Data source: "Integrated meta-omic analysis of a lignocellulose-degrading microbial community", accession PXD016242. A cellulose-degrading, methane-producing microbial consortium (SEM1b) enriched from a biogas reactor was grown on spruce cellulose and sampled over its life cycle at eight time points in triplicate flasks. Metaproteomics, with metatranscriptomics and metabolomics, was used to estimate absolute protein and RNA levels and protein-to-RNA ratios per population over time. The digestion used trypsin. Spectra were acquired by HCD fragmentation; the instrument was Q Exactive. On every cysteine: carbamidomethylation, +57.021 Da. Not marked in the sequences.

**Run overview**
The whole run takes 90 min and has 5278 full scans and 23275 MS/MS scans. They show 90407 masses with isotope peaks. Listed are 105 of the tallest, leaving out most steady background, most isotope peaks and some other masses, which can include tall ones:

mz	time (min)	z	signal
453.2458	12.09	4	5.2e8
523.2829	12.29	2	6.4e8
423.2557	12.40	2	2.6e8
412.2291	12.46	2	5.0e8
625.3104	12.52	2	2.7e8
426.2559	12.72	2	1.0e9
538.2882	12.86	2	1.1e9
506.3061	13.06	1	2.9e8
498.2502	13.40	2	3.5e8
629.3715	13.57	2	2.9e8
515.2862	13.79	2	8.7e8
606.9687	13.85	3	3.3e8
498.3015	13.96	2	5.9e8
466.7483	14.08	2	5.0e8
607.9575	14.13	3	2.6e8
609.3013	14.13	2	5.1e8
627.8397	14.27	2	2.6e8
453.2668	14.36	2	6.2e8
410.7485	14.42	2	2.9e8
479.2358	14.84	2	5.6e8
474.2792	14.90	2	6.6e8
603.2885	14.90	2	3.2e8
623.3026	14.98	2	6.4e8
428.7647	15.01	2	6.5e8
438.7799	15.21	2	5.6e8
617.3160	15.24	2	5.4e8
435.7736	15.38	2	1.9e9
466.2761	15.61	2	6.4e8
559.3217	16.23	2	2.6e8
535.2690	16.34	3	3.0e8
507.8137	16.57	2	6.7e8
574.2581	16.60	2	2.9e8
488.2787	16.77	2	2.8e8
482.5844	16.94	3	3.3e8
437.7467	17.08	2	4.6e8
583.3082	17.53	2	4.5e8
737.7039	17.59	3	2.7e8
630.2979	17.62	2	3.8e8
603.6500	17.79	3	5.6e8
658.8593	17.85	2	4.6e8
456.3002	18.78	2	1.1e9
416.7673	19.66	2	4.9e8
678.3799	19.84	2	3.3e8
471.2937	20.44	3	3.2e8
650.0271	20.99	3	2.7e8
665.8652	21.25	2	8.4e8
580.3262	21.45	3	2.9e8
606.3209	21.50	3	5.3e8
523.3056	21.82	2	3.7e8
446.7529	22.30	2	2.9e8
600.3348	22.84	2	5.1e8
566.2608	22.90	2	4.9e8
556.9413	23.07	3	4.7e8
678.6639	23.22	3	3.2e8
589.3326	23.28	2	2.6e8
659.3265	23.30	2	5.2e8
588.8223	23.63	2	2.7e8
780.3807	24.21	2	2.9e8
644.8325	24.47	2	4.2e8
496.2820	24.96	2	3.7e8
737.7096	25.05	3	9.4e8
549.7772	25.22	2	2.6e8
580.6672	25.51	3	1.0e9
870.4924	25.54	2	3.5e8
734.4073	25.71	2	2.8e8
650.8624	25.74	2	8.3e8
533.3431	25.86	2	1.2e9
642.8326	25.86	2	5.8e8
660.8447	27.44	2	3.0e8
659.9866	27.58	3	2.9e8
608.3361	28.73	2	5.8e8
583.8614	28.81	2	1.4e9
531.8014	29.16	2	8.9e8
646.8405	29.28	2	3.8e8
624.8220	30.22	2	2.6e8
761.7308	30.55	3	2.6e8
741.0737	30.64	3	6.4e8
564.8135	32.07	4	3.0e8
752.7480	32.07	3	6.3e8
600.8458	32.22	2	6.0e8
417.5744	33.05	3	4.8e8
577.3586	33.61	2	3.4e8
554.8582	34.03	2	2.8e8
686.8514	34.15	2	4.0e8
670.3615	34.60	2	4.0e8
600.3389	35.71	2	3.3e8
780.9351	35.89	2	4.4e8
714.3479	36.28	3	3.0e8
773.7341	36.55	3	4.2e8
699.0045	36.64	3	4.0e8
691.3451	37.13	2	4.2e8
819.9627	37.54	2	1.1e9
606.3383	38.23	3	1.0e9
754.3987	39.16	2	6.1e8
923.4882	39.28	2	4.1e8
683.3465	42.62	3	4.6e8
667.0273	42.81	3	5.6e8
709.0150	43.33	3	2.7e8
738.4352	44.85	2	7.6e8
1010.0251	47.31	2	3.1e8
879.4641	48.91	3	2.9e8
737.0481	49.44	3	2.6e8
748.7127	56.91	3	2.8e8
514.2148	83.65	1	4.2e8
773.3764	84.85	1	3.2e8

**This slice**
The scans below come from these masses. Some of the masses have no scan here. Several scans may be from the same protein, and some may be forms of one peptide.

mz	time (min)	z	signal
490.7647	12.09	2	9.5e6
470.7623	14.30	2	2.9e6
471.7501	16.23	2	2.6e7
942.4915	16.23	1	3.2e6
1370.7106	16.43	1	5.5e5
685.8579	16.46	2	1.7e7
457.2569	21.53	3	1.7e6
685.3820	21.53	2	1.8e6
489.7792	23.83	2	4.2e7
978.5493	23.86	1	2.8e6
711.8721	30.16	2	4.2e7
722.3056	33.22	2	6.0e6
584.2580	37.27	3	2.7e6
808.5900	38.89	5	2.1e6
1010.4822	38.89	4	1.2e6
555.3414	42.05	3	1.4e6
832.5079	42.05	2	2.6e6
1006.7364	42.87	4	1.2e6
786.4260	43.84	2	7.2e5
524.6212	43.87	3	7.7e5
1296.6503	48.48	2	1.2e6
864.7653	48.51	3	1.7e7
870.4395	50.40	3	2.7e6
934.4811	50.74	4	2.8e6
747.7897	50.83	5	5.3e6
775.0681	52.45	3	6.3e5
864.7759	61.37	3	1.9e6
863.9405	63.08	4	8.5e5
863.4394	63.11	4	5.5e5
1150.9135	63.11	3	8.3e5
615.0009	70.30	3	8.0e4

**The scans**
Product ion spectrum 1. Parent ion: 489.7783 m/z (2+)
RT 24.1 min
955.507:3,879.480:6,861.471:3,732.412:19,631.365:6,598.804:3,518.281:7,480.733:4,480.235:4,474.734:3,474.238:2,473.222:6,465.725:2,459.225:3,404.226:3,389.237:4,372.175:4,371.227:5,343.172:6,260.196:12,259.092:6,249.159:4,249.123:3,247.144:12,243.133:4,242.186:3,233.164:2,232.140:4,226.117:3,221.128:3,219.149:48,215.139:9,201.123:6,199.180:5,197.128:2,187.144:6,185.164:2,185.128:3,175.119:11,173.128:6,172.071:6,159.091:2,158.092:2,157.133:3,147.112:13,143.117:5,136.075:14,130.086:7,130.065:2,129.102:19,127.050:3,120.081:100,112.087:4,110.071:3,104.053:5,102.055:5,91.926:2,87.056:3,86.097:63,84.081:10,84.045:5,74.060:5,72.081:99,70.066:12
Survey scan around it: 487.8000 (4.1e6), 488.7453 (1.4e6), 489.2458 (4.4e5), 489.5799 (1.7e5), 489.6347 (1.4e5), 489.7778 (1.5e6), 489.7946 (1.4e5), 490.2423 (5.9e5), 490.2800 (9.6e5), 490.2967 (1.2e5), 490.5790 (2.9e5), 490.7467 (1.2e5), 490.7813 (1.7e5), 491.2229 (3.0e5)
Assignments:
m/z 120.081: immonium F
m/z 72.081: immonium V
m/z 86.097: immonium L/I
m/z 219.149: a2
m/z 129.102: y1-18
m/z 732.412: y6
m/z 147.112: y1
m/z 247.144: b2
m/z 260.196: y2
m/z 84.081: immonium K-17
m/z 215.139: int. TL
m/z 130.086: y1-17
m/z 518.281: y4
m/z 187.144: int. TL-28
m/z 259.092: int. EE
m/z 631.365: y5
m/z 879.480: y7
m/z 473.222: int. TLEE
m/z 371.227: y3-18
m/z 74.060: immonium T
m/z 102.055: immonium E
m/z 84.045: immonium E-18
m/z 243.133: int. LE
m/z 389.237: y3
m/z 372.175: int. LEE
m/z 221.128: int. FT-28
m/z 249.123: int. FT
m/z 242.186: y2-18
m/z 861.471: y7-18
m/z 197.128: int. TL-18
Candidates, best first:
#1 VFTLEELK, high

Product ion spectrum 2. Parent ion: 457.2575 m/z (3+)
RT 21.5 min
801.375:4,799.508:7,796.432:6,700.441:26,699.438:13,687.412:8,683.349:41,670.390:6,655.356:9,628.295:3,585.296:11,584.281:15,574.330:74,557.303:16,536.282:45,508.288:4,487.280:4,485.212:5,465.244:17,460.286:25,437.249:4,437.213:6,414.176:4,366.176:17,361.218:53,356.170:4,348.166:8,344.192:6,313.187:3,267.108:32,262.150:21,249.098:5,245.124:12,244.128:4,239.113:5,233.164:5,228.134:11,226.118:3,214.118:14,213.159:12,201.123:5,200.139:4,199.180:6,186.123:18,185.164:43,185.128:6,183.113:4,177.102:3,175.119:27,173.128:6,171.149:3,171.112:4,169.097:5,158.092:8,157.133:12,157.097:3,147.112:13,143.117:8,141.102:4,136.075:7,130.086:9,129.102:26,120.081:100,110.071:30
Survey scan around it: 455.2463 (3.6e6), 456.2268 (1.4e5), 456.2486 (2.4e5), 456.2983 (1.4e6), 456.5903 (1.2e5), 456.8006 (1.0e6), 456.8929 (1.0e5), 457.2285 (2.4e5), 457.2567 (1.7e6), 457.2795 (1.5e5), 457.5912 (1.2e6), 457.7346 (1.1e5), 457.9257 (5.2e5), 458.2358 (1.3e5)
Assignments:
m/z 120.081: immonium F
m/z 574.330: y5
m/z 361.218: y3
m/z 536.282: b5
m/z 683.349: b6
m/z 267.108: b2
m/z 110.071: immonium H
m/z 175.119: y1
m/z 460.286: y4
m/z 262.150: y2
m/z 186.123: int. NV-28
m/z 366.176: b3
m/z 465.244: b4
m/z 557.303: y5-17
m/z 214.118: int. NV
m/z 245.124: y2-17
m/z 228.134: int. IN
m/z 655.356: a6
m/z 158.092: y1-17
m/z 348.166: b3-18
m/z 687.412: y6
m/z 143.117: int. VA-28
m/z 670.390: y6-17
m/z 796.432: b7
m/z 344.192: y3-17
m/z 239.113: a2
m/z 249.098: b2-18
m/z 508.288: a5
m/z 200.139: int. IN-28
m/z 437.249: a4
m/z 171.112: int. VA
m/z 313.187: int. NVV
Candidates, best first:
#1 HEVVAFINVVSR, high

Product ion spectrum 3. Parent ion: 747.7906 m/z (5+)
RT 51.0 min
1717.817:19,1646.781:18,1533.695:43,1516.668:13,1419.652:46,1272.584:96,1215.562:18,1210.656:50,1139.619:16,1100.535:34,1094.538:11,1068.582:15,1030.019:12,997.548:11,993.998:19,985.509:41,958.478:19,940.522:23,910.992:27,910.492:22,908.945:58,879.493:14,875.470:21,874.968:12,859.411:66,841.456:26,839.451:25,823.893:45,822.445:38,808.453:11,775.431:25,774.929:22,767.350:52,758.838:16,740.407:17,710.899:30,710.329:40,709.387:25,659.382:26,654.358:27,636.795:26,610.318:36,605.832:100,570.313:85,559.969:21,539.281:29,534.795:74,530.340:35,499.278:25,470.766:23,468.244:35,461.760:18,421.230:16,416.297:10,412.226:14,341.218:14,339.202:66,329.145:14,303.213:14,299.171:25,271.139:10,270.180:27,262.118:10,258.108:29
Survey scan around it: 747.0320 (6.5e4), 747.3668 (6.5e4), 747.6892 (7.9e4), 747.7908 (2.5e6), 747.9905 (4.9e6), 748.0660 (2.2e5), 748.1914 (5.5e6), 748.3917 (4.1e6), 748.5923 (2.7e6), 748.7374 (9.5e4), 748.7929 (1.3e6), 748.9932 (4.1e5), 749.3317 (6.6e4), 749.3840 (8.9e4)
Assignments:
m/z 605.832: b12^2
m/z 1272.584: y10
m/z 570.313: b11^2
m/z 534.795: b10^2
m/z 859.411: y14^2
m/z 339.202: int. PLQ
m/z 908.945: y15^2
m/z 767.350: y12^2
m/z 1210.656: b12
m/z 1419.652: y11
m/z 823.893: y13^2
m/z 1533.695: y12
m/z 985.509: y7
m/z 710.329: y11^2
m/z 822.445: y6
m/z 610.318: int. PLQEAA
m/z 468.244: int. PLQE
m/z 530.340: y4
m/z 1100.535: y8
m/z 710.899: b14^2
m/z 539.281: int. PLQEA
m/z 258.108: int. QE
m/z 654.358: b13^2
m/z 910.992: b18^2 13C
m/z 270.180: int. AVV
m/z 659.382: y5
m/z 841.456: b7
m/z 636.795: y10^2
m/z 499.278: b9^2
m/z 299.171: int. ALN
m/z 839.451: b16^2
m/z 775.431: b15^2 13C
m/z 470.766: b8^2
m/z 940.522: b8
m/z 774.929: b15^2
m/z 910.492: b18^2
m/z 559.969: b16^3
m/z 875.470: b17^2 13C
m/z 1717.817: y14
m/z 993.998: y17^2
m/z 958.478: y16^2
m/z 1215.562: y9
m/z 461.760: b8-18^2
m/z 1646.781: y13
m/z 740.407: b6
m/z 421.230: b7^2
m/z 1139.619: b11
m/z 758.838: y12-17^2
m/z 1068.582: b10
m/z 329.145: int. QEA
m/z 412.226: b7-18^2
m/z 341.218: int. AAVV
m/z 303.213: y2
m/z 1516.668: y12-17
m/z 874.968: b17^2
m/z 997.548: b9
m/z 262.118: int. NF
m/z 416.297: y3
m/z 271.139: int. GAAA
Candidates, best first:
#1 KVHDFLTVGAAAPLQEAAVVALNFGDDYYENLKR, high

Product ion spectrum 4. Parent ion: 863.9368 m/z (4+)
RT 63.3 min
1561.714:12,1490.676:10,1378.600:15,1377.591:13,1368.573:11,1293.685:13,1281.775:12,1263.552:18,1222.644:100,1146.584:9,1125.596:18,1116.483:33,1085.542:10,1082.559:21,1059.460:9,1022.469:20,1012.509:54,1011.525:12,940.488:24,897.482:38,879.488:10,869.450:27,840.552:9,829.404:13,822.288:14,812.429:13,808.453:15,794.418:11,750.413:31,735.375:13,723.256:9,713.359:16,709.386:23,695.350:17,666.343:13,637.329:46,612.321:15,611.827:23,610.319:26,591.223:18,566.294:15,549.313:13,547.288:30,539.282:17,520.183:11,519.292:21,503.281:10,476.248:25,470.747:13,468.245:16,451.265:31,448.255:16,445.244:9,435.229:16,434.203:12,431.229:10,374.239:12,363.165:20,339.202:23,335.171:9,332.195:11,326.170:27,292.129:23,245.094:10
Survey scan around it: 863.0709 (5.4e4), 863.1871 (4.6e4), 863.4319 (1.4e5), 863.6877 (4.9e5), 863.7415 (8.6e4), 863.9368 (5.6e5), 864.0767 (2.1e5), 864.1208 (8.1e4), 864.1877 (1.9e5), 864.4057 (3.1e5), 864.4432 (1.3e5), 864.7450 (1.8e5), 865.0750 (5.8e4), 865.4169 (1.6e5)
Assignments:
m/z 1116.483: y9
m/z 869.450: b8
m/z 610.319: int. PLQEAA
m/z 940.488: b9
m/z 339.202: int. PLQ
m/z 1082.559: b11
m/z 1263.552: y10
m/z 695.350: b6-18
m/z 539.282: int. PLQEA
m/z 713.359: b6
m/z 468.245: int. PLQE
m/z 435.229: b8^2
m/z 1378.600: y11 13C
m/z 1377.591: y11
m/z 470.747: b9^2
m/z 812.429: b7
m/z 829.404: y6
m/z 666.343: y5
m/z 1561.714: y13
m/z 1011.525: b10
m/z 374.239: y3
m/z 794.418: b7-18
m/z 503.281: y4
m/z 1490.676: y12
m/z 1059.460: y8
Candidates, best first:
#1 VHDFLTVGAAAPLQEAAVVALNFGDDYYENLK as its M+2 isotope, fairly high

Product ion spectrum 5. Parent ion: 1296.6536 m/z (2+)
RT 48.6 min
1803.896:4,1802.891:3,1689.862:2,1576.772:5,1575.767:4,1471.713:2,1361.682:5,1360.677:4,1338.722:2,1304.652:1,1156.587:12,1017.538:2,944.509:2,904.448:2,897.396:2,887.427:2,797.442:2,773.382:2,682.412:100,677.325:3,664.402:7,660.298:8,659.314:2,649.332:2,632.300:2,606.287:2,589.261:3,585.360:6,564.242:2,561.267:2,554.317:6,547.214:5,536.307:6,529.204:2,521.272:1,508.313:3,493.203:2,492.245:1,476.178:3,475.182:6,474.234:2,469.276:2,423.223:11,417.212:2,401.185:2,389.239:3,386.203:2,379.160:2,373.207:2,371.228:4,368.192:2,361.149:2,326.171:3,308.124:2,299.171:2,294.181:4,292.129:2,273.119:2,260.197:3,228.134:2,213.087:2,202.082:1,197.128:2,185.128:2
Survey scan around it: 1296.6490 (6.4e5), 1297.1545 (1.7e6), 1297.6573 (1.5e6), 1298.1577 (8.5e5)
Assignments:
m/z 682.412: y6
m/z 1156.587: y10
m/z 423.223: int. PPVE
m/z 660.298: b7-17
m/z 664.402: y6-18
m/z 585.360: y5
m/z 536.307: int. PPVEL
m/z 475.182: int. PDFD
m/z 1576.772: y14 13C
m/z 1361.682: y12 13C
m/z 1360.677: y12
m/z 1575.767: y14
m/z 371.228: y3-18
m/z 294.181: int. PPV
m/z 1803.896: y16 13C
m/z 326.171: int. PVE
m/z 677.325: b7
m/z 589.261: b6-17
m/z 260.197: y2
m/z 1802.891: y16
m/z 389.239: y3
m/z 797.442: y7
m/z 773.382: b8-17
m/z 944.509: y8
m/z 228.134: int. IN
m/z 1017.538: b10
m/z 299.171: b3
m/z 368.192: b4-18
m/z 606.287: b6
m/z 904.448: b9
m/z 386.203: b4
m/z 197.128: int. PV
m/z 887.427: b9-17
m/z 1471.713: y13-17
m/z 185.128: b2
m/z 379.160: int. SYGA
m/z 273.119: int. ANS
m/z 649.332: a7
m/z 292.129: int. YGA
m/z 659.314: b7-18
m/z 213.087: int. PD
m/z 308.124: int. SYG
m/z 202.082: int. NS
Candidates, best first:
#1 IANSYGAINLSQGFPDFDPPVELK, high

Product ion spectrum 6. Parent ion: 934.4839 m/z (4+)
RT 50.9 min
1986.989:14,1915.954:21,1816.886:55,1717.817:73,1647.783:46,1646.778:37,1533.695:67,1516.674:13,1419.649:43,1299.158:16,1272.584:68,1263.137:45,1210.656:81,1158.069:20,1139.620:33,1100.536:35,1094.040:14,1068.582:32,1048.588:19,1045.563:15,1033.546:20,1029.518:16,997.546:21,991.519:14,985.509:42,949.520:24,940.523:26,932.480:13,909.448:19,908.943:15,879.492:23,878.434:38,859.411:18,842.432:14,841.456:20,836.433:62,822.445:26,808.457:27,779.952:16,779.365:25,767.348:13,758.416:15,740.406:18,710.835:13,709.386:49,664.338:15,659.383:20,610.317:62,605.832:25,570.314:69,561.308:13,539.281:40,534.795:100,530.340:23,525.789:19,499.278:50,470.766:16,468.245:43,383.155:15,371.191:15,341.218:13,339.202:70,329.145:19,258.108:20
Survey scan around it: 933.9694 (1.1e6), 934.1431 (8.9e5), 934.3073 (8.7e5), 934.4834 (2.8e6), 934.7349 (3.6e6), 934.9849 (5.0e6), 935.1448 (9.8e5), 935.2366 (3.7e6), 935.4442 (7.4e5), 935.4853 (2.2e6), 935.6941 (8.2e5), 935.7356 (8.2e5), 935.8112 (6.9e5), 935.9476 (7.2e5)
Same neutral mass as scan 3, at another charge and at about the same time. Shared peaks include that scan's y10, y11, y12, y12^2, y13, y14, y14^2 and y15^2.
Assignments:
m/z 534.795: b10^2
m/z 1210.656: b12
m/z 1717.817: y14
m/z 339.202: int. PLQ
m/z 570.314: b11^2
m/z 1272.584: y10
m/z 1533.695: y12
m/z 610.317: int. PLQEAA
m/z 1816.886: y15
m/z 499.278: b9^2
m/z 1647.783: y13 13C
m/z 1263.137: y22^2
m/z 468.245: int. PLQE
m/z 1419.649: y11
m/z 985.509: y7
m/z 539.281: int. PLQEA
m/z 1646.778: y13
m/z 1100.536: y8
m/z 1139.620: b11
m/z 1068.582: b10
m/z 822.445: y6
m/z 940.523: b8
m/z 605.832: b12^2
m/z 530.340: y4
m/z 997.546: b9
m/z 1915.954: y16
m/z 659.383: y5
m/z 1158.069: y20^2
m/z 258.108: int. QE
m/z 841.456: b7
m/z 525.789: b10-18^2
m/z 329.145: int. QEA
m/z 909.448: y15^2 13C
m/z 859.411: y14^2
m/z 740.406: b6
m/z 1029.518: y18^2
m/z 470.766: b8^2
m/z 908.943: y15^2
m/z 371.191: int. LQE
m/z 1094.040: y19^2
m/z 1986.989: y17
m/z 842.432: y22^3
m/z 767.348: y12^2
m/z 1516.674: y12-17
m/z 341.218: int. AAVV
m/z 561.308: b11-18^2
Candidates, best first:
#1 KVHDFLTVGAAAPLQEAAVVALNFGDDYYENLKR, high

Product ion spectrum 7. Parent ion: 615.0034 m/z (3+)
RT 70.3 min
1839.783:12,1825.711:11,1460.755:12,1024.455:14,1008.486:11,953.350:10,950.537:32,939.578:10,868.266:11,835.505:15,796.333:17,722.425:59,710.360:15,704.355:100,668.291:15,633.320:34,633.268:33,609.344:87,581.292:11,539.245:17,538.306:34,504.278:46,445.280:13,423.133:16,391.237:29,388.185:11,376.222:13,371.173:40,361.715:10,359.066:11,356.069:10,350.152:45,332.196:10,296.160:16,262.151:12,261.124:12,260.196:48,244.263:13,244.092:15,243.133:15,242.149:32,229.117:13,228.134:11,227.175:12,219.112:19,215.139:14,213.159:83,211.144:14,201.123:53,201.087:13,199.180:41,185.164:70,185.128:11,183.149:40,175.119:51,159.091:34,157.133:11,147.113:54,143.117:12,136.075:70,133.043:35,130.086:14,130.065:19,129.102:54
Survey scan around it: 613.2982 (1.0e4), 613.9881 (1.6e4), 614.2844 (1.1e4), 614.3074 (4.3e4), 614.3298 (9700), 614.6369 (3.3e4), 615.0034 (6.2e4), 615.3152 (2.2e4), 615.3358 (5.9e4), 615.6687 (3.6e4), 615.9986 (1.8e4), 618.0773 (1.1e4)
Assignments:
m/z 609.344: y5
m/z 213.159: b2
m/z 185.164: a2
m/z 136.075: immonium Y
m/z 722.425: y6
m/z 147.113: y1
m/z 129.102: y1-18
m/z 260.196: y2
m/z 350.152: int. AFM
m/z 371.173: int. PLC
m/z 133.043: immonium C(cam)
m/z 538.306: y4
m/z 633.268: int. PLCFD
m/z 950.537: y8
m/z 391.237: y3
m/z 423.133: int. CFD
m/z 835.505: y7
m/z 130.086: y1-17
m/z 376.222: b3
m/z 445.280: int. LIAF
m/z 1008.486: b8
m/z 361.715: y6^2
m/z 332.196: int. IAF
Candidates, best first:
#1 IVYPLCFDLIAFMLK, high

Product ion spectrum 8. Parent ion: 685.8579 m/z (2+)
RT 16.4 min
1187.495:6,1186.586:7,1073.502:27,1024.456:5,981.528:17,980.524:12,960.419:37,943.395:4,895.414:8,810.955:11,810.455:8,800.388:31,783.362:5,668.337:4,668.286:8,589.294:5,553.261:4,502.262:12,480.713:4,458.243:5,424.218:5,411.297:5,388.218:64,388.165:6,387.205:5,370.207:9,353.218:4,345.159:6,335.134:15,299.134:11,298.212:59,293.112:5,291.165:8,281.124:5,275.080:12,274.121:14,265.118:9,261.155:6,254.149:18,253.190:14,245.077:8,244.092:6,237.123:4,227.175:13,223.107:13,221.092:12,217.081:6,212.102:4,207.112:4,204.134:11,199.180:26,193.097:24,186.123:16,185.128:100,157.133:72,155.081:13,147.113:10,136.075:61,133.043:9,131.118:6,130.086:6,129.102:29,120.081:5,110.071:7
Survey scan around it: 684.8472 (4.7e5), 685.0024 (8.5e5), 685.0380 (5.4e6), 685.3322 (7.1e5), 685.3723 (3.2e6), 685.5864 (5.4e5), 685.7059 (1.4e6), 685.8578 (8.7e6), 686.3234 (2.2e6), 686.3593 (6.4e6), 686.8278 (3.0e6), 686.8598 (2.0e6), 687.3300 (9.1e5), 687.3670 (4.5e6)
Assignments:
m/z 185.128: b2
m/z 157.133: a2
m/z 388.218: y4
m/z 298.212: b3
m/z 960.419: y9
m/z 800.388: y8
m/z 129.102: y1-18
m/z 1073.502: y10
m/z 199.180: int. LI-28
m/z 186.123: y2-18
m/z 274.121: int. LC
m/z 227.175: int. LI
m/z 275.080: int. CN
m/z 502.262: y5
m/z 204.134: y2
m/z 299.134: int. NPS
m/z 147.113: y1
m/z 133.043: immonium C(cam)
m/z 370.207: y4-18
m/z 291.165: y3
m/z 1186.586: y11
m/z 130.086: y1-17
m/z 388.165: int. LCN
m/z 589.294: y6
m/z 281.124: int. NPS-18
m/z 411.297: b4
m/z 783.362: y8-17
m/z 387.205: int. ILC
m/z 943.395: y9-17
m/z 480.713: y9^2
m/z 668.337: b6-17
m/z 212.102: int. NP
Candidates, best first:
#1 ALILCNPSNPSGK, high

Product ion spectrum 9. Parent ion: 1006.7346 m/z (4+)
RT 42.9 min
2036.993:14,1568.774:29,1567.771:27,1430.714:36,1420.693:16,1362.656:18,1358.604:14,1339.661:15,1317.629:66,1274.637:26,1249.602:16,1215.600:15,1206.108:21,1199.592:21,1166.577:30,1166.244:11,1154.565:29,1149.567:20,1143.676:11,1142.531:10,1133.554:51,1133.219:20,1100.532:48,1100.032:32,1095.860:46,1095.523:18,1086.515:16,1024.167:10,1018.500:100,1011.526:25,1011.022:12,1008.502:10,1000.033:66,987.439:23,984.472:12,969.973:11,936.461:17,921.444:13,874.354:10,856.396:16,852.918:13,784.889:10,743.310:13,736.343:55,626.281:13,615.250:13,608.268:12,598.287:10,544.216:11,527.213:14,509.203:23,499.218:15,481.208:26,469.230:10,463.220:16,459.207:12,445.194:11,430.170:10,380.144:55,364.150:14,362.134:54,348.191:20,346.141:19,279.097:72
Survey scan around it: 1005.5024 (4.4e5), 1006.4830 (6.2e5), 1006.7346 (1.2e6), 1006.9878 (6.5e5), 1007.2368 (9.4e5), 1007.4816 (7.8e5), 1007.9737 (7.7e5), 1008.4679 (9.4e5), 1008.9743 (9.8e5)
Assignments:
m/z 1018.500: y17^2
m/z 279.097: b2
m/z 1317.629: y11
m/z 380.144: b3
m/z 736.343: y6
m/z 362.134: b3-18
m/z 1133.554: y28^3 13C
m/z 1100.532: y18^2 13C
m/z 1095.860: y27^3 13C
m/z 1430.714: y12
m/z 1100.032: y18^2
m/z 1166.577: y29^3 13C
m/z 1568.774: y13 13C
m/z 1154.565: y10
m/z 1567.771: y13
m/z 1274.637: y21^2
m/z 509.203: b4-18
m/z 1206.108: y20^2
m/z 1149.567: y19^2
m/z 348.191: int. TFV
m/z 1133.219: y28^3
m/z 346.141: int. DTF-18
m/z 1095.523: y27^3
m/z 936.461: y8
m/z 463.220: int. DTFV
m/z 1420.693: y23^2
m/z 499.218: a4
m/z 527.213: b4
m/z 364.150: int. DTF
m/z 852.918: y14^2
m/z 626.281: b5
m/z 921.444: y15^2
m/z 459.207: int. ITDE
m/z 608.268: b5-18
m/z 1166.244: y29^3
m/z 445.194: int. TDEV
m/z 969.973: y16^2
m/z 469.230: int. PPHH
m/z 430.170: int. YEH
m/z 598.287: a5
Candidates, best first:
#1 YDTFVITDEVYEHIVYPPHHHIYFASLPGMFER as its M+1 isotope, high

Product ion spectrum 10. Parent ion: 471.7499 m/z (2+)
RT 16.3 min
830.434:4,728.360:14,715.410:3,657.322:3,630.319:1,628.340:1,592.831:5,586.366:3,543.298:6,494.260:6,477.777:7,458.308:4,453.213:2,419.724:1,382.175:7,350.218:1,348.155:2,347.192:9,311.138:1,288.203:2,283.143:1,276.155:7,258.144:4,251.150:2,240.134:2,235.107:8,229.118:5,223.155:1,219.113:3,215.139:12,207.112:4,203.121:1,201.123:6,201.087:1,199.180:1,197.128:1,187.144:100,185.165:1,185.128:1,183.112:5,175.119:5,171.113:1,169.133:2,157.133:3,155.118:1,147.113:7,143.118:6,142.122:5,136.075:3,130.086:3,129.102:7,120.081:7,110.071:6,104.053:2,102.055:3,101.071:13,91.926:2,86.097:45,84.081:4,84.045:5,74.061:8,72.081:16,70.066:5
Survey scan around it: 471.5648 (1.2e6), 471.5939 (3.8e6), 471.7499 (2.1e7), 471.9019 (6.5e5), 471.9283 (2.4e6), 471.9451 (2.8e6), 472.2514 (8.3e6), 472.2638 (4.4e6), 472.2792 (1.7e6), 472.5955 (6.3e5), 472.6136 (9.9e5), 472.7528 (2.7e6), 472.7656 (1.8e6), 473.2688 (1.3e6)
Assignments:
m/z 187.144: a2
m/z 86.097: immonium L/I
m/z 728.360: y6
m/z 215.139: b2
m/z 347.192: y3
m/z 74.061: a1
m/z 235.107: int. AY
m/z 147.113: y1
m/z 276.155: y2
m/z 382.175: int. AYF
m/z 129.102: y1-18
m/z 120.081: immonium F
m/z 494.260: y4
m/z 84.045: immonium E-18
m/z 84.081: immonium K-17
m/z 207.112: int. AY-28
m/z 258.144: y2-18
m/z 130.086: y1-17
m/z 219.113: int. FA
m/z 136.075: immonium Y
m/z 102.055: immonium E
m/z 157.133: int. IA-28
m/z 657.322: y5
m/z 348.155: int. FAE
m/z 453.213: int. AYFA
m/z 311.138: int. YF
m/z 201.087: int. AE
m/z 197.128: b2-18
m/z 185.128: int. IA
m/z 283.143: int. YF-28
Candidates, best first:
#1 TIAYFAEK, high

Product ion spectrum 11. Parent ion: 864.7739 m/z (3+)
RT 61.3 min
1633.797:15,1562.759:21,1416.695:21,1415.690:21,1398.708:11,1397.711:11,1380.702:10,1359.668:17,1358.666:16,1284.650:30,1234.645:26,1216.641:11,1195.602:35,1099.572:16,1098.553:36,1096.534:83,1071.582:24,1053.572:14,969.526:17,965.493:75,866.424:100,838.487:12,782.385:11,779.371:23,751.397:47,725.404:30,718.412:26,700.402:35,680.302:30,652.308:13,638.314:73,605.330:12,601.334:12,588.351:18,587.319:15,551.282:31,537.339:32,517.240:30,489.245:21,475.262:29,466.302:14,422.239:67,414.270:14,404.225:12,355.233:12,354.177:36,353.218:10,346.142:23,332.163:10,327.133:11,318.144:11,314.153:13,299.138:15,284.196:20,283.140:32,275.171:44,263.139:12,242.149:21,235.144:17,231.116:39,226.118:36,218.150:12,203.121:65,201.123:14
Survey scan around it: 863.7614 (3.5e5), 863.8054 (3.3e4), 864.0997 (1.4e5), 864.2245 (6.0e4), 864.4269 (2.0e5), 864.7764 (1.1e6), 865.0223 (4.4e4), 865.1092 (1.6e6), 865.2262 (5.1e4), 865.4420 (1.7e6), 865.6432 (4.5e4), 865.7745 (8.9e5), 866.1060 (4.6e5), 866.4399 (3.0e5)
Assignments:
m/z 866.424: y8
m/z 1096.534: y10
m/z 965.493: y9
m/z 638.314: y6
m/z 422.239: y4
m/z 751.397: y7
m/z 275.171: y3
m/z 226.118: int. PQ
m/z 354.177: int. PQGA
m/z 700.402: b7-18
m/z 1195.602: y11
m/z 283.140: int. PQG
m/z 551.282: y5
m/z 517.240: int. PQGAY
m/z 680.302: int. PQGAYY
m/z 1234.645: b12
m/z 718.412: b7
m/z 1071.582: b11
m/z 346.142: int. MVD
m/z 242.149: int. GLA
m/z 284.196: b3
m/z 1359.668: y12 13C
m/z 235.144: int. YV-28
m/z 1358.666: y12
m/z 299.138: int. YY-28
m/z 201.123: y2-17
m/z 1053.572: b11-18
m/z 601.334: b6-18
m/z 263.139: int. YV
m/z 355.233: b4
m/z 218.150: y2
m/z 327.133: int. YY
m/z 1398.708: b13 13C
m/z 1216.641: b12-18
m/z 1397.711: b13
Candidates, best first:
#1 LGLAYTVPQGAYYVMVDISEFGAK, high
Likely also present: VMTATASQGLAFMWEMLHIAAASR (3+), giving b2 231.116, b3 332.163, y4 404.225, y5 475.262, y7 725.404, y8 838.487, y9 969.526, y11 1284.650, y12 1415.690, y13 1562.759, y14 1633.797

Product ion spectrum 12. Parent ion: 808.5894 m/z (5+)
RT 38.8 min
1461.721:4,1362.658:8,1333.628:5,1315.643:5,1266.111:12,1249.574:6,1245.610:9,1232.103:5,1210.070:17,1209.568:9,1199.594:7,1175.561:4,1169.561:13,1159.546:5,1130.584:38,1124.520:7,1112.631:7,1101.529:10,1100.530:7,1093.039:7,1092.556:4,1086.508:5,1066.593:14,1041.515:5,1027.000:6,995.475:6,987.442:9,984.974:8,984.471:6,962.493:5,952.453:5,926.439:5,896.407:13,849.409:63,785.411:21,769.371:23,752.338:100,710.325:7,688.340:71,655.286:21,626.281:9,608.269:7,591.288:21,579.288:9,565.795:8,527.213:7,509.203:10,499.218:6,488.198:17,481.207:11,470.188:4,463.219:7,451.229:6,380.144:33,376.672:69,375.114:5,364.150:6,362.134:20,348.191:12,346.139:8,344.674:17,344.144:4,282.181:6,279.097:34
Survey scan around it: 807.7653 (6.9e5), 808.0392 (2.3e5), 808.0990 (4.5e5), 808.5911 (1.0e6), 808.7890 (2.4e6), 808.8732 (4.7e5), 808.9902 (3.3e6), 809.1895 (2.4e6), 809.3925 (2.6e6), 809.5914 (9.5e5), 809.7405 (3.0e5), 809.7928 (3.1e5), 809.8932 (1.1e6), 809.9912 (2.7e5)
Assignments:
m/z 752.338: y6
m/z 688.340: y6-64
m/z 376.672: y6^2
m/z 279.097: b2
m/z 380.144: b3
m/z 591.288: y5-64
m/z 655.286: y5
m/z 362.134: b3-18
m/z 344.674: y6-64^2
m/z 348.191: int. TFV
m/z 509.203: b4-18
m/z 626.281: b5
m/z 346.139: int. DTF-18
m/z 463.219: int. DTFV
m/z 527.213: b4
m/z 608.269: b5-18
m/z 499.218: a4
m/z 364.150: int. DTF
m/z 451.229: y3
m/z 1333.628: y11
m/z 952.453: y8
m/z 344.144: int. DEV
Candidates, best first:
#1 YDTFVITDEVYEHIVYPPHHHIYFASLPGM(ox)FER, fairly high
Likely also present: SGDLDPAIPIWM(ox)MR (2+), giving b5 488.198, b8 769.371, y6 849.409, y7 962.493, y9 1130.584, y10 1245.610

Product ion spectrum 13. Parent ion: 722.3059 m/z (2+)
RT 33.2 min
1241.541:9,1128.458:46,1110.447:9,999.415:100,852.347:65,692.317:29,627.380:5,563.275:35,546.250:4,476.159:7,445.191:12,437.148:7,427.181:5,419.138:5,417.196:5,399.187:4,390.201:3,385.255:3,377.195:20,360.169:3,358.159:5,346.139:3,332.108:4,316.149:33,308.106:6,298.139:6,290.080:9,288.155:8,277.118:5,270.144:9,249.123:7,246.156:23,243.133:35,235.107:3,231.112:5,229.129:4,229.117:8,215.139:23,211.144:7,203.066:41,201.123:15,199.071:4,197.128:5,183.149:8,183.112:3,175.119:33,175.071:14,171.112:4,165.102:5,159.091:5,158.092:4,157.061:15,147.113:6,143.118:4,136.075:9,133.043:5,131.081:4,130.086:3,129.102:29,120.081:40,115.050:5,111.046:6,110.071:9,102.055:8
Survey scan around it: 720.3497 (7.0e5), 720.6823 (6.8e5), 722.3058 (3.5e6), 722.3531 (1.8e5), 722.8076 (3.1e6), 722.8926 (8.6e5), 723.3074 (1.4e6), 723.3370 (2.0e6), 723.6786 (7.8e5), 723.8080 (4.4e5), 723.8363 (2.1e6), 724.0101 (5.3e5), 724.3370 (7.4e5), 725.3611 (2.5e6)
Assignments:
m/z 999.415: y7
m/z 852.347: y6
m/z 1128.458: y8
m/z 203.066: b2
m/z 120.081: immonium F
m/z 243.133: int. LE
m/z 563.275: y4
m/z 175.119: y1
m/z 316.149: b3
m/z 692.317: y5
m/z 215.139: int. LE-28
m/z 246.156: y2
m/z 377.195: y3
m/z 201.123: int. DL-28
m/z 175.071: a2
m/z 445.191: b4
m/z 1241.541: y9
m/z 1110.447: y8-18
m/z 290.080: int. CE
m/z 102.055: immonium E
m/z 229.117: int. DL
m/z 288.155: a3
m/z 437.148: int. EFC
m/z 249.123: int. EF-28
m/z 476.159: int. CEW
m/z 298.139: b3-18
m/z 308.106: int. FC
m/z 427.181: b4-18
m/z 133.043: immonium C(cam)
m/z 159.091: immonium W
m/z 419.138: int. EFC-18
m/z 417.196: a4
m/z 277.118: int. EF
m/z 358.159: int. DLE
m/z 158.092: y1-17
m/z 546.250: y4-17
m/z 229.129: y2-17
m/z 360.169: y3-17
m/z 390.201: int. LEF
Candidates, best first:
#1 SDLEFCEWMAR, high

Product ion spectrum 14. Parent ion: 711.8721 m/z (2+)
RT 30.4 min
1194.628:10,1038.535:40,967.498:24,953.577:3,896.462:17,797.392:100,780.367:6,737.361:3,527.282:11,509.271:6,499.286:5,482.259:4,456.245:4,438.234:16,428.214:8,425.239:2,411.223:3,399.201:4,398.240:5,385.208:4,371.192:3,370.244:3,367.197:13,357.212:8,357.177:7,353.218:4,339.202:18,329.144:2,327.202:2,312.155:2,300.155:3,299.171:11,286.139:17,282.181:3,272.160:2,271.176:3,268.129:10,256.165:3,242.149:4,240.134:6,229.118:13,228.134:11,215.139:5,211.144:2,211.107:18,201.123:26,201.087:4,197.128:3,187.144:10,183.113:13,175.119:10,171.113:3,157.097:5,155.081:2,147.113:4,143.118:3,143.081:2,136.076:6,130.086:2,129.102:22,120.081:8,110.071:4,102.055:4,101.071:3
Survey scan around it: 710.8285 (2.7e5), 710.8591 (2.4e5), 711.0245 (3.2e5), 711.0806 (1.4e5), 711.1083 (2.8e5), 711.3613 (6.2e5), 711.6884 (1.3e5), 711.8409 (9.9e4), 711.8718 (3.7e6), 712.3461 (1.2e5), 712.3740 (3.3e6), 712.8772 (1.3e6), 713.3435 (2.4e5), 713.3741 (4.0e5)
Assignments:
m/z 797.392: y7
m/z 1038.535: y10
m/z 201.123: a2
m/z 967.498: y9
m/z 129.102: int. VG-28
m/z 339.202: int. AAVP
m/z 211.107: b2-18
m/z 286.139: b3
m/z 896.462: y8
m/z 438.234: b5-18
m/z 367.197: b4-18
m/z 229.118: b2
m/z 299.171: int. GVAA
m/z 527.282: b6
m/z 228.134: int. GVA
m/z 1194.628: y12
m/z 175.119: y1
m/z 268.129: b3-18
m/z 120.081: immonium F
m/z 357.212: a4
m/z 780.367: y7-17
m/z 509.271: b6-18
m/z 499.286: a6
m/z 157.097: int. VG
m/z 385.208: b4
m/z 102.055: a1
m/z 399.201: y7^2
m/z 456.245: b5
m/z 242.149: int. VAA
m/z 197.128: int. VP
m/z 143.118: int. VA-28
m/z 171.113: int. VA
m/z 256.165: int. VGV
m/z 327.202: int. VGVA
m/z 155.081: int. PG
m/z 143.081: int. AA
m/z 329.144: int. PGSS
Candidates, best first:
#1 EVGVAAVPGSSFFR, high

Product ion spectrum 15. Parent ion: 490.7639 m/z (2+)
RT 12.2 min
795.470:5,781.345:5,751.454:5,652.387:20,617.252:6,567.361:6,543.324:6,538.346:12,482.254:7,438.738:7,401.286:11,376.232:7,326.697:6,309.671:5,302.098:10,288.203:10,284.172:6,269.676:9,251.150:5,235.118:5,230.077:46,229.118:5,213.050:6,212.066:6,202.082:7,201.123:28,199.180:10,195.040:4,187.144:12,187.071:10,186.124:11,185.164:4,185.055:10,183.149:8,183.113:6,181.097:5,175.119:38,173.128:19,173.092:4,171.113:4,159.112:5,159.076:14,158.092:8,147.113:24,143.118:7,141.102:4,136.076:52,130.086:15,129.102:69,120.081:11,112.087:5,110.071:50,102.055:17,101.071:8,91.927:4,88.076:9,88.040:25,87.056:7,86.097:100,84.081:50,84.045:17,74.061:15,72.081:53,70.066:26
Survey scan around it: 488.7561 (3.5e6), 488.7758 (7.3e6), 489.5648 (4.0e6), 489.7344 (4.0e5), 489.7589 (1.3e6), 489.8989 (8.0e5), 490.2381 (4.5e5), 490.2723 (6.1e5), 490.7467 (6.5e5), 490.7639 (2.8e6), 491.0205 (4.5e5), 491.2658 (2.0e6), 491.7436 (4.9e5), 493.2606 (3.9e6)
Assignments:
m/z 86.097: immonium L/I
m/z 72.081: immonium V
m/z 110.071: immonium H
m/z 230.077: b2
m/z 175.119: y1
m/z 88.040: a1
m/z 652.387: y5
m/z 538.346: y4
m/z 401.286: y3
m/z 288.203: y2
m/z 269.676: y4^2
m/z 158.092: y1-17
m/z 202.082: a2
m/z 87.056: immonium N
m/z 482.254: prec-17^2
m/z 376.232: y6^2
m/z 212.066: b2-18
m/z 213.050: b2-17
m/z 326.697: y5^2
m/z 251.150: int. HL
m/z 751.454: y6
m/z 112.087: immonium R-17
Candidates, best first:
#1 DNVNHLIR, fairly high

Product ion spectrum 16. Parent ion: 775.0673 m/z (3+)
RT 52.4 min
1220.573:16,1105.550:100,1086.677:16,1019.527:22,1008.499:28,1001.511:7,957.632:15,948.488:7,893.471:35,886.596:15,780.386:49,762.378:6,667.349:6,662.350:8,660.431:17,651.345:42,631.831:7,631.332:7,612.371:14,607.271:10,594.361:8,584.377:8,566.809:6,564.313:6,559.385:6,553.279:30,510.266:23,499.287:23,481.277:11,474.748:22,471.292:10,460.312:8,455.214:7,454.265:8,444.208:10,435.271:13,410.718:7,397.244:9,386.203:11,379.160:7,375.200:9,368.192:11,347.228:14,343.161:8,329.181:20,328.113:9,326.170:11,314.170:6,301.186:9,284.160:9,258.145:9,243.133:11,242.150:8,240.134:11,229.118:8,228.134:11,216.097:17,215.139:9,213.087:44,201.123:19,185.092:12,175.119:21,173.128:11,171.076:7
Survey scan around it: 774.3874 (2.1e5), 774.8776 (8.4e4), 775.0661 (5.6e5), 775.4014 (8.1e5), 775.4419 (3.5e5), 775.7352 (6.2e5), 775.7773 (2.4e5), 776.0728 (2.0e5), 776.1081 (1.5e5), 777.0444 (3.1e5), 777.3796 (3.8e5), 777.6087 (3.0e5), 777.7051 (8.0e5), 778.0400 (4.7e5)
Assignments:
m/z 1105.550: y9
m/z 780.386: y6
m/z 213.087: int. DP
m/z 651.345: y5
m/z 893.471: y7
m/z 553.279: y9^2
m/z 1008.499: y8
m/z 499.287: b6
m/z 175.119: y1
m/z 329.181: b4
m/z 201.123: b2
m/z 216.097: int. TN
m/z 1220.573: y10
m/z 612.371: b7
m/z 435.271: y3
m/z 185.092: int. DP-28
m/z 481.277: b6-18
m/z 243.133: int. IE
m/z 228.134: int. NL
m/z 240.134: b3-18
m/z 173.128: a2
m/z 326.170: int. LDP
m/z 471.292: a6
m/z 444.208: int. TNLD
m/z 258.145: b3
m/z 215.139: int. IE-28
m/z 328.113: int. DPD
m/z 301.186: a4
m/z 594.361: b7-18
m/z 242.150: int. GAL
m/z 584.377: a7
m/z 343.161: int. NLD
m/z 229.118: int. LD
m/z 455.214: int. PDIE
m/z 379.160: int. YTN
m/z 762.378: y6-18
m/z 564.313: y4
Candidates, best first:
#1 LSGALGIYTNLDPDIESEFLR, high

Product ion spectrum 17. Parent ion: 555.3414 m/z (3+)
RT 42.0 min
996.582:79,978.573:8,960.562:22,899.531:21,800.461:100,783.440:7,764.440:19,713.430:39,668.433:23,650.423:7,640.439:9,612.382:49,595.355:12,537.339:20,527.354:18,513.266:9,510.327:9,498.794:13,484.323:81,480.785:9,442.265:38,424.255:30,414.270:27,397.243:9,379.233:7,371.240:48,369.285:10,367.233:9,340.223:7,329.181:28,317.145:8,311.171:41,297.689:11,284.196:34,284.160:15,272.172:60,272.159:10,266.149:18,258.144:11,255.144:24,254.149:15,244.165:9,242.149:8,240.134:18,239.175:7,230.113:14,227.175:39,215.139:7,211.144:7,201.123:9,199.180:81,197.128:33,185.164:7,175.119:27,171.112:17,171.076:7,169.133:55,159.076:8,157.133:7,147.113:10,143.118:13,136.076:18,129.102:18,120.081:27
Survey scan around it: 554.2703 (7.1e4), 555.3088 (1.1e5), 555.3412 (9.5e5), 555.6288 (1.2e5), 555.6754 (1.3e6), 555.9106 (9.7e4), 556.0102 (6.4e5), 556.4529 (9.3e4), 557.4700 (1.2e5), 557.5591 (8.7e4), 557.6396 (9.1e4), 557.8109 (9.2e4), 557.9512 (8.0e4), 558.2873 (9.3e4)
Assignments:
m/z 800.461: y7
m/z 484.323: y4
m/z 199.180: a2
m/z 996.582: y9
m/z 272.172: y2
m/z 169.133: int. PV-28
m/z 612.382: y5
m/z 371.240: y3
m/z 713.430: y6
m/z 227.175: b2
m/z 442.265: int. TQIV
m/z 284.196: b3
m/z 197.128: int. PV
m/z 329.181: int. GLSA
m/z 175.119: y1
m/z 255.144: y2-17
m/z 668.433: b7
m/z 899.531: y8
m/z 537.339: b6-18
m/z 240.134: int. GLS-18
m/z 266.149: int. PVS-18
m/z 171.112: int. LG
m/z 284.160: int. PVS
m/z 254.149: int. LSA-18
m/z 230.113: int. TQ
m/z 143.118: int. LG-28
m/z 498.794: y9^2
m/z 595.355: y5-17
m/z 258.144: int. GLS
m/z 272.159: int. LSA
m/z 397.243: int. LPVS
m/z 640.439: a7
m/z 201.123: int. LS
m/z 513.266: int. PVSTQ
m/z 978.573: y9-18
m/z 317.145: int. STQ
m/z 159.076: int. SA
m/z 242.149: int. QI
m/z 650.423: b7-18
m/z 211.144: int. LP
m/z 783.440: y7-17
Candidates, best first:
#1 ILGLSALPVSTQIVPR, high

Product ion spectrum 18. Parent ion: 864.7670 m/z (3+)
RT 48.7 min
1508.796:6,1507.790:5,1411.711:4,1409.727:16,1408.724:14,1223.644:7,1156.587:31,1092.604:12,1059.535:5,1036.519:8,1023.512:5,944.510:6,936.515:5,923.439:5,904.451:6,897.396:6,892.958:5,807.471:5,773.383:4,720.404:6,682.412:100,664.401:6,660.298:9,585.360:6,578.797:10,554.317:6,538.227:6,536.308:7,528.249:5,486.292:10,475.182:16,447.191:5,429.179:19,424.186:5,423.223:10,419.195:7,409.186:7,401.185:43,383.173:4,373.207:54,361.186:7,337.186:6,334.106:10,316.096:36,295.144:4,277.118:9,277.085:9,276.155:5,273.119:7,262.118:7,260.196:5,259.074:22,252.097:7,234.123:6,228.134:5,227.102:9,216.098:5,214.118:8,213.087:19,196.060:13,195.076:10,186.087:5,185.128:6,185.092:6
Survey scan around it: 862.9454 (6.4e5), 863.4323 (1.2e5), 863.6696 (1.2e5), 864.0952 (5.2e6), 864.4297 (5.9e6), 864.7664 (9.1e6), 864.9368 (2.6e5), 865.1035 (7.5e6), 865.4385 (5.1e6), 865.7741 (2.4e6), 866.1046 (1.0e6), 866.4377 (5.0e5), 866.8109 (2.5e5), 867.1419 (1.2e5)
The same neutral mass as scan 5, in a different charge state and at about the same time. The peaks in common include scan 5's b2, b9, y2, y5, y6, y8 and y10.
Assignments:
m/z 682.412: y6
m/z 1156.587: y10
m/z 475.182: int. PDFD
m/z 423.223: int. PPVE
m/z 578.797: y10^2
m/z 660.298: b7-17
m/z 536.308: int. PPVEL
m/z 273.119: int. ANS
m/z 904.451: b9
m/z 664.401: y6-18
m/z 585.360: y5
m/z 944.510: y8
m/z 185.128: b2
m/z 1059.535: y9
m/z 260.196: y2
m/z 773.383: b8-17
Candidates, best first:
#1 IANSYGAINLSQGFPDFDPPVELK, fairly high

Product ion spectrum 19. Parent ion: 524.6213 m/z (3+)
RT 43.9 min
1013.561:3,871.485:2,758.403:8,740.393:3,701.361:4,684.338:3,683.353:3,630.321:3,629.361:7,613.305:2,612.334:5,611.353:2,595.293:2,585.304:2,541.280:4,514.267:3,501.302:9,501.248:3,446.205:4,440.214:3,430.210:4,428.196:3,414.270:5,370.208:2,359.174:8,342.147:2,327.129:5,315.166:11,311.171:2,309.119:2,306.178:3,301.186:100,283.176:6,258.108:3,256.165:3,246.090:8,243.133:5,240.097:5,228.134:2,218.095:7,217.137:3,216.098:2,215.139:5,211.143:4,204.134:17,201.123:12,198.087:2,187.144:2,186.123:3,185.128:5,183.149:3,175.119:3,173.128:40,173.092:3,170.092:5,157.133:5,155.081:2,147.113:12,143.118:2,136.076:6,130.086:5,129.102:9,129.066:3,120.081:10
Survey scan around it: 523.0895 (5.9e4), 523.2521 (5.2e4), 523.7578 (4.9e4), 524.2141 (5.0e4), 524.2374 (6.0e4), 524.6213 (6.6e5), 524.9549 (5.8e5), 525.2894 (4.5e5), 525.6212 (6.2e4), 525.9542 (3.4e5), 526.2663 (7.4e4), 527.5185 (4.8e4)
Assignments:
m/z 301.186: y3
m/z 173.128: a2
m/z 204.134: y2
m/z 201.123: b2
m/z 147.113: y1
m/z 315.166: b3
m/z 501.302: y5
m/z 129.102: y1-18
m/z 758.403: y7
m/z 246.090: int. NM
m/z 359.174: int. LNM
m/z 218.095: int. NM-28
m/z 629.361: y6
m/z 283.176: y3-18
m/z 185.128: int. LA
m/z 240.097: int. EQ-18
m/z 130.086: y1-17
m/z 612.334: y6-17
m/z 414.270: y4
m/z 243.133: int. LE
m/z 215.139: int. LE-28
m/z 157.133: int. LA-28
m/z 446.205: b4
m/z 211.143: int. IP
m/z 701.361: b7
m/z 430.210: int. NMLA
m/z 541.280: b5-18
m/z 186.123: y2-18
m/z 630.321: b6
m/z 183.149: int. IP-28
m/z 684.338: b7-17
m/z 256.165: int. LAA
m/z 428.196: b4-18
m/z 258.108: int. EQ
m/z 740.393: y7-18
m/z 1013.561: y10
m/z 683.353: b7-18
m/z 306.178: y6-18^2
m/z 155.081: int. PG
m/z 871.485: y8
m/z 228.134: int. LN
m/z 216.098: int. QS
m/z 611.353: y6-18
m/z 613.305: b6-17
m/z 198.087: int. QS-18
Candidates, best first:
#1 SLNMLAALEQSIPGK, high

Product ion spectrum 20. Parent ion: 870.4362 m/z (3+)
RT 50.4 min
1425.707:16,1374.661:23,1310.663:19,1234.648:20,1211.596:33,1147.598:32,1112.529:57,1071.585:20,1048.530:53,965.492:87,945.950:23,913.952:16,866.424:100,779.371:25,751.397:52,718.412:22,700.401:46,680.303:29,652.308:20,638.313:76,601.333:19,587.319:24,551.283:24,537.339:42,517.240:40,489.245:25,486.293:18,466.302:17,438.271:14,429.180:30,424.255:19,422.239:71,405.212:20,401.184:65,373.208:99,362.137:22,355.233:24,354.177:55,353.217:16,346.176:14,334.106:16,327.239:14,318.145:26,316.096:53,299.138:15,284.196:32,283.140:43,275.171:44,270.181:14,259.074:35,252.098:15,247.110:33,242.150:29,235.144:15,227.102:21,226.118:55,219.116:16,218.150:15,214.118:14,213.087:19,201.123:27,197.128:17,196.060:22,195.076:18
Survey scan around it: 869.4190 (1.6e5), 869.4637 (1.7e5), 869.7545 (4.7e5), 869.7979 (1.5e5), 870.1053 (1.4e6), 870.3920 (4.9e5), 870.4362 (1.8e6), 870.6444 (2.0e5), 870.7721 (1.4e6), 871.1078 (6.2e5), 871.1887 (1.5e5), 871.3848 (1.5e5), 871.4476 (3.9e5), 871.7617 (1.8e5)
Assignments:
m/z 866.424: y8
m/z 965.492: y9
m/z 638.313: y6
m/z 422.239: y4
m/z 1112.529: y10
m/z 354.177: int. PQGA
m/z 226.118: int. PQ
m/z 1048.530: y10-64
m/z 751.397: y7
m/z 700.401: b7-18
m/z 275.171: y3
m/z 283.140: int. PQG
m/z 517.240: int. PQGAY
m/z 247.110: int. VM(ox)
m/z 1211.596: y11
m/z 1147.598: y11-64
m/z 284.196: b3
m/z 242.150: int. GLA
m/z 680.303: int. PQGAYY
m/z 201.123: y2-17
m/z 551.283: y5
m/z 355.233: b4
m/z 1374.661: y12
m/z 945.950: y17^2
m/z 362.137: int. M(ox)VD
m/z 718.412: b7
m/z 405.212: y4-17
m/z 1234.648: b12
m/z 1071.585: b11
m/z 601.333: b6-18
m/z 1310.663: y12-64
m/z 197.128: int. VP
m/z 913.952: y17-64^2
m/z 219.116: int. VM(ox)-28
m/z 218.150: y2
m/z 346.176: int. VM(ox)V
m/z 327.239: a4
Candidates, best first:
#1 LGLAYTVPQGAYYVM(ox)VDISEFGAK as its M+1 isotope, high

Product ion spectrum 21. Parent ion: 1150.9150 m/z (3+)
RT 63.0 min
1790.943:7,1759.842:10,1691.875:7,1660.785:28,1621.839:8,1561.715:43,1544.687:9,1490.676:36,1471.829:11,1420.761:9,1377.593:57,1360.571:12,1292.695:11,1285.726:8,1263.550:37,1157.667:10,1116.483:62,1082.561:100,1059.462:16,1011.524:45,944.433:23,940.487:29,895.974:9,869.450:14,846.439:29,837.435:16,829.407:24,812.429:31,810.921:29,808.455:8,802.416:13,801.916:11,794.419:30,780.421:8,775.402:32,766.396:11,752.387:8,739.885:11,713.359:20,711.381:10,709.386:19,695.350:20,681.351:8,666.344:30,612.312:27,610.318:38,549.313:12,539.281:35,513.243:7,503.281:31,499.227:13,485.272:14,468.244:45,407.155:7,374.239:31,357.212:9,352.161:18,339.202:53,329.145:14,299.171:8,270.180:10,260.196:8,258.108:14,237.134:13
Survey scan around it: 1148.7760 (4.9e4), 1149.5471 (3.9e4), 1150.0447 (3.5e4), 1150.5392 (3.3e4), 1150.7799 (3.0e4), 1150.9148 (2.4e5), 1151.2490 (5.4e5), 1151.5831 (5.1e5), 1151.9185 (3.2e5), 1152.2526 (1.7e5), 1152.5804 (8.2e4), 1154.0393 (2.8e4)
Assignments:
m/z 1082.561: b11
m/z 1116.483: y9
m/z 1377.593: y11
m/z 339.202: int. PLQ
m/z 1011.524: b10
m/z 468.244: int. PLQE
m/z 1561.715: y13
m/z 610.318: int. PLQEAA
m/z 1263.550: y10
m/z 1490.676: y12
m/z 539.281: int. PLQEA
m/z 775.402: b15^2
m/z 812.429: b7
m/z 503.281: y4
m/z 374.239: y3
m/z 666.344: y5
m/z 794.419: b7-18
m/z 846.439: b17^2
m/z 810.921: b16^2
m/z 940.487: b9
m/z 1660.785: y14
m/z 612.312: b5
m/z 829.407: y6
m/z 944.433: y7
m/z 713.359: b6
m/z 695.350: b6-18
m/z 352.161: b3
m/z 837.435: b17-18^2
m/z 1059.462: y8
m/z 258.108: int. QE
m/z 329.145: int. QEA
m/z 485.272: y4-18
m/z 869.450: b8
m/z 237.134: b2
m/z 499.227: b4
m/z 802.416: b16-18^2 13C
m/z 1360.571: y11-17
m/z 766.396: b15-18^2
m/z 801.916: b16-18^2
m/z 1292.695: b13
m/z 1759.842: y15
m/z 270.180: int. AVV
m/z 357.212: y3-17
m/z 1420.761: b14
m/z 895.974: b18^2
m/z 1544.687: y13-17
m/z 299.171: int. ALN
m/z 260.196: y2
m/z 1691.875: b17
m/z 407.155: int. YEN
m/z 1790.943: b18
m/z 513.243: int. HDFL
Candidates, best first:
#1 VHDFLTVGAAAPLQEAAVVALNFGDDYYENLK, high

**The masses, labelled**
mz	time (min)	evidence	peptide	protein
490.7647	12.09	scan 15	DNVNHLIR	Aminotransferase (A3DJ63)
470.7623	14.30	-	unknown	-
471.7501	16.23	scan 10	TIAYFAEK	Aminotransferase (A3DJ63)
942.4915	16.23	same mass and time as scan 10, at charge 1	TIAYFAEK	Aminotransferase (A3DJ63)
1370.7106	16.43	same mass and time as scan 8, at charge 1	ALILCNPSNPSGK	Aminotransferase (A3DJ63)
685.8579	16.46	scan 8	ALILCNPSNPSGK	Aminotransferase (A3DJ63)
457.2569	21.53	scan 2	HEVVAFINVVSR	purB
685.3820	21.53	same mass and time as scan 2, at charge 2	HEVVAFINVVSR	purB
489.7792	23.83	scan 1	VFTLEELK	Aminotransferase (A3DJ63)
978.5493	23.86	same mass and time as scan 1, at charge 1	VFTLEELK	Aminotransferase (A3DJ63)
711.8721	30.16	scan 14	EVGVAAVPGSSFFR	Aminotransferase (A3DJ63)
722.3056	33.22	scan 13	SDLEFCEWMAR	Aminotransferase (A3DJ63)
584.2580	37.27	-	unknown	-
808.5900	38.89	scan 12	YDTFVITDEVYEHIVYPPHHHIYFASLPGM(ox)FER	Aminotransferase (A3DJ63)
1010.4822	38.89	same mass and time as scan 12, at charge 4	YDTFVITDEVYEHIVYPPHHHIYFASLPGM(ox)FER	Aminotransferase (A3DJ63)
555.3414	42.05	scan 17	ILGLSALPVSTQIVPR	purB
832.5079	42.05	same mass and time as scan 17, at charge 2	ILGLSALPVSTQIVPR	purB
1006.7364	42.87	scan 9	YDTFVITDEVYEHIVYPPHHHIYFASLPGMFER as its M+1 isotope	Aminotransferase (A3DJ63)
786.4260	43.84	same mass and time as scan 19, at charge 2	SLNMLAALEQSIPGK	purB
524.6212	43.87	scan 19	SLNMLAALEQSIPGK	purB
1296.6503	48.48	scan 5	IANSYGAINLSQGFPDFDPPVELK	Aminotransferase (A3DJ63)
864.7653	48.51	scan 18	IANSYGAINLSQGFPDFDPPVELK	Aminotransferase (A3DJ63)
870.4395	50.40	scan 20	LGLAYTVPQGAYYVM(ox)VDISEFGAK as its M+1 isotope	Aminotransferase (A3DJ63)
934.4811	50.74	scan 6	KVHDFLTVGAAAPLQEAAVVALNFGDDYYENLKR	Aminotransferase (A3DJ63)
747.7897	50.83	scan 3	KVHDFLTVGAAAPLQEAAVVALNFGDDYYENLKR	Aminotransferase (A3DJ63)
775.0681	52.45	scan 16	LSGALGIYTNLDPDIESEFLR	purB
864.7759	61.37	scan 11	LGLAYTVPQGAYYVMVDISEFGAK	Aminotransferase (A3DJ63)
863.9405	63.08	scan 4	VHDFLTVGAAAPLQEAAVVALNFGDDYYENLK as its M+2 isotope	Aminotransferase (A3DJ63)
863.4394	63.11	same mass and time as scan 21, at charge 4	VHDFLTVGAAAPLQEAAVVALNFGDDYYENLK	Aminotransferase (A3DJ63)
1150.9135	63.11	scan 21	VHDFLTVGAAAPLQEAAVVALNFGDDYYENLK	Aminotransferase (A3DJ63)
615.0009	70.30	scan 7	IVYPLCFDLIAFMLK	purB

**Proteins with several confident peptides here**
- Scans 1, 3, 4, 5, 6, 8, 9, 10, 11, 12, 13, 14, 15, 18, 20 and 21: 11 peptides of Aminotransferase (Cthe_2793, A3DJ63, Acetivibrio thermocellus). These scans cover residues 22-45, 162-223, 256-289 and 305-361 of its 390 residues.
- Scans 2, 7, 16, 17 and 19: 5 peptides of Adenylosuccinate lyase (purB, B5Y8W3, Coprothermobacter proteolyticus). These scans cover residues 71-82, 167-218 and 313-327 of its 432 residues.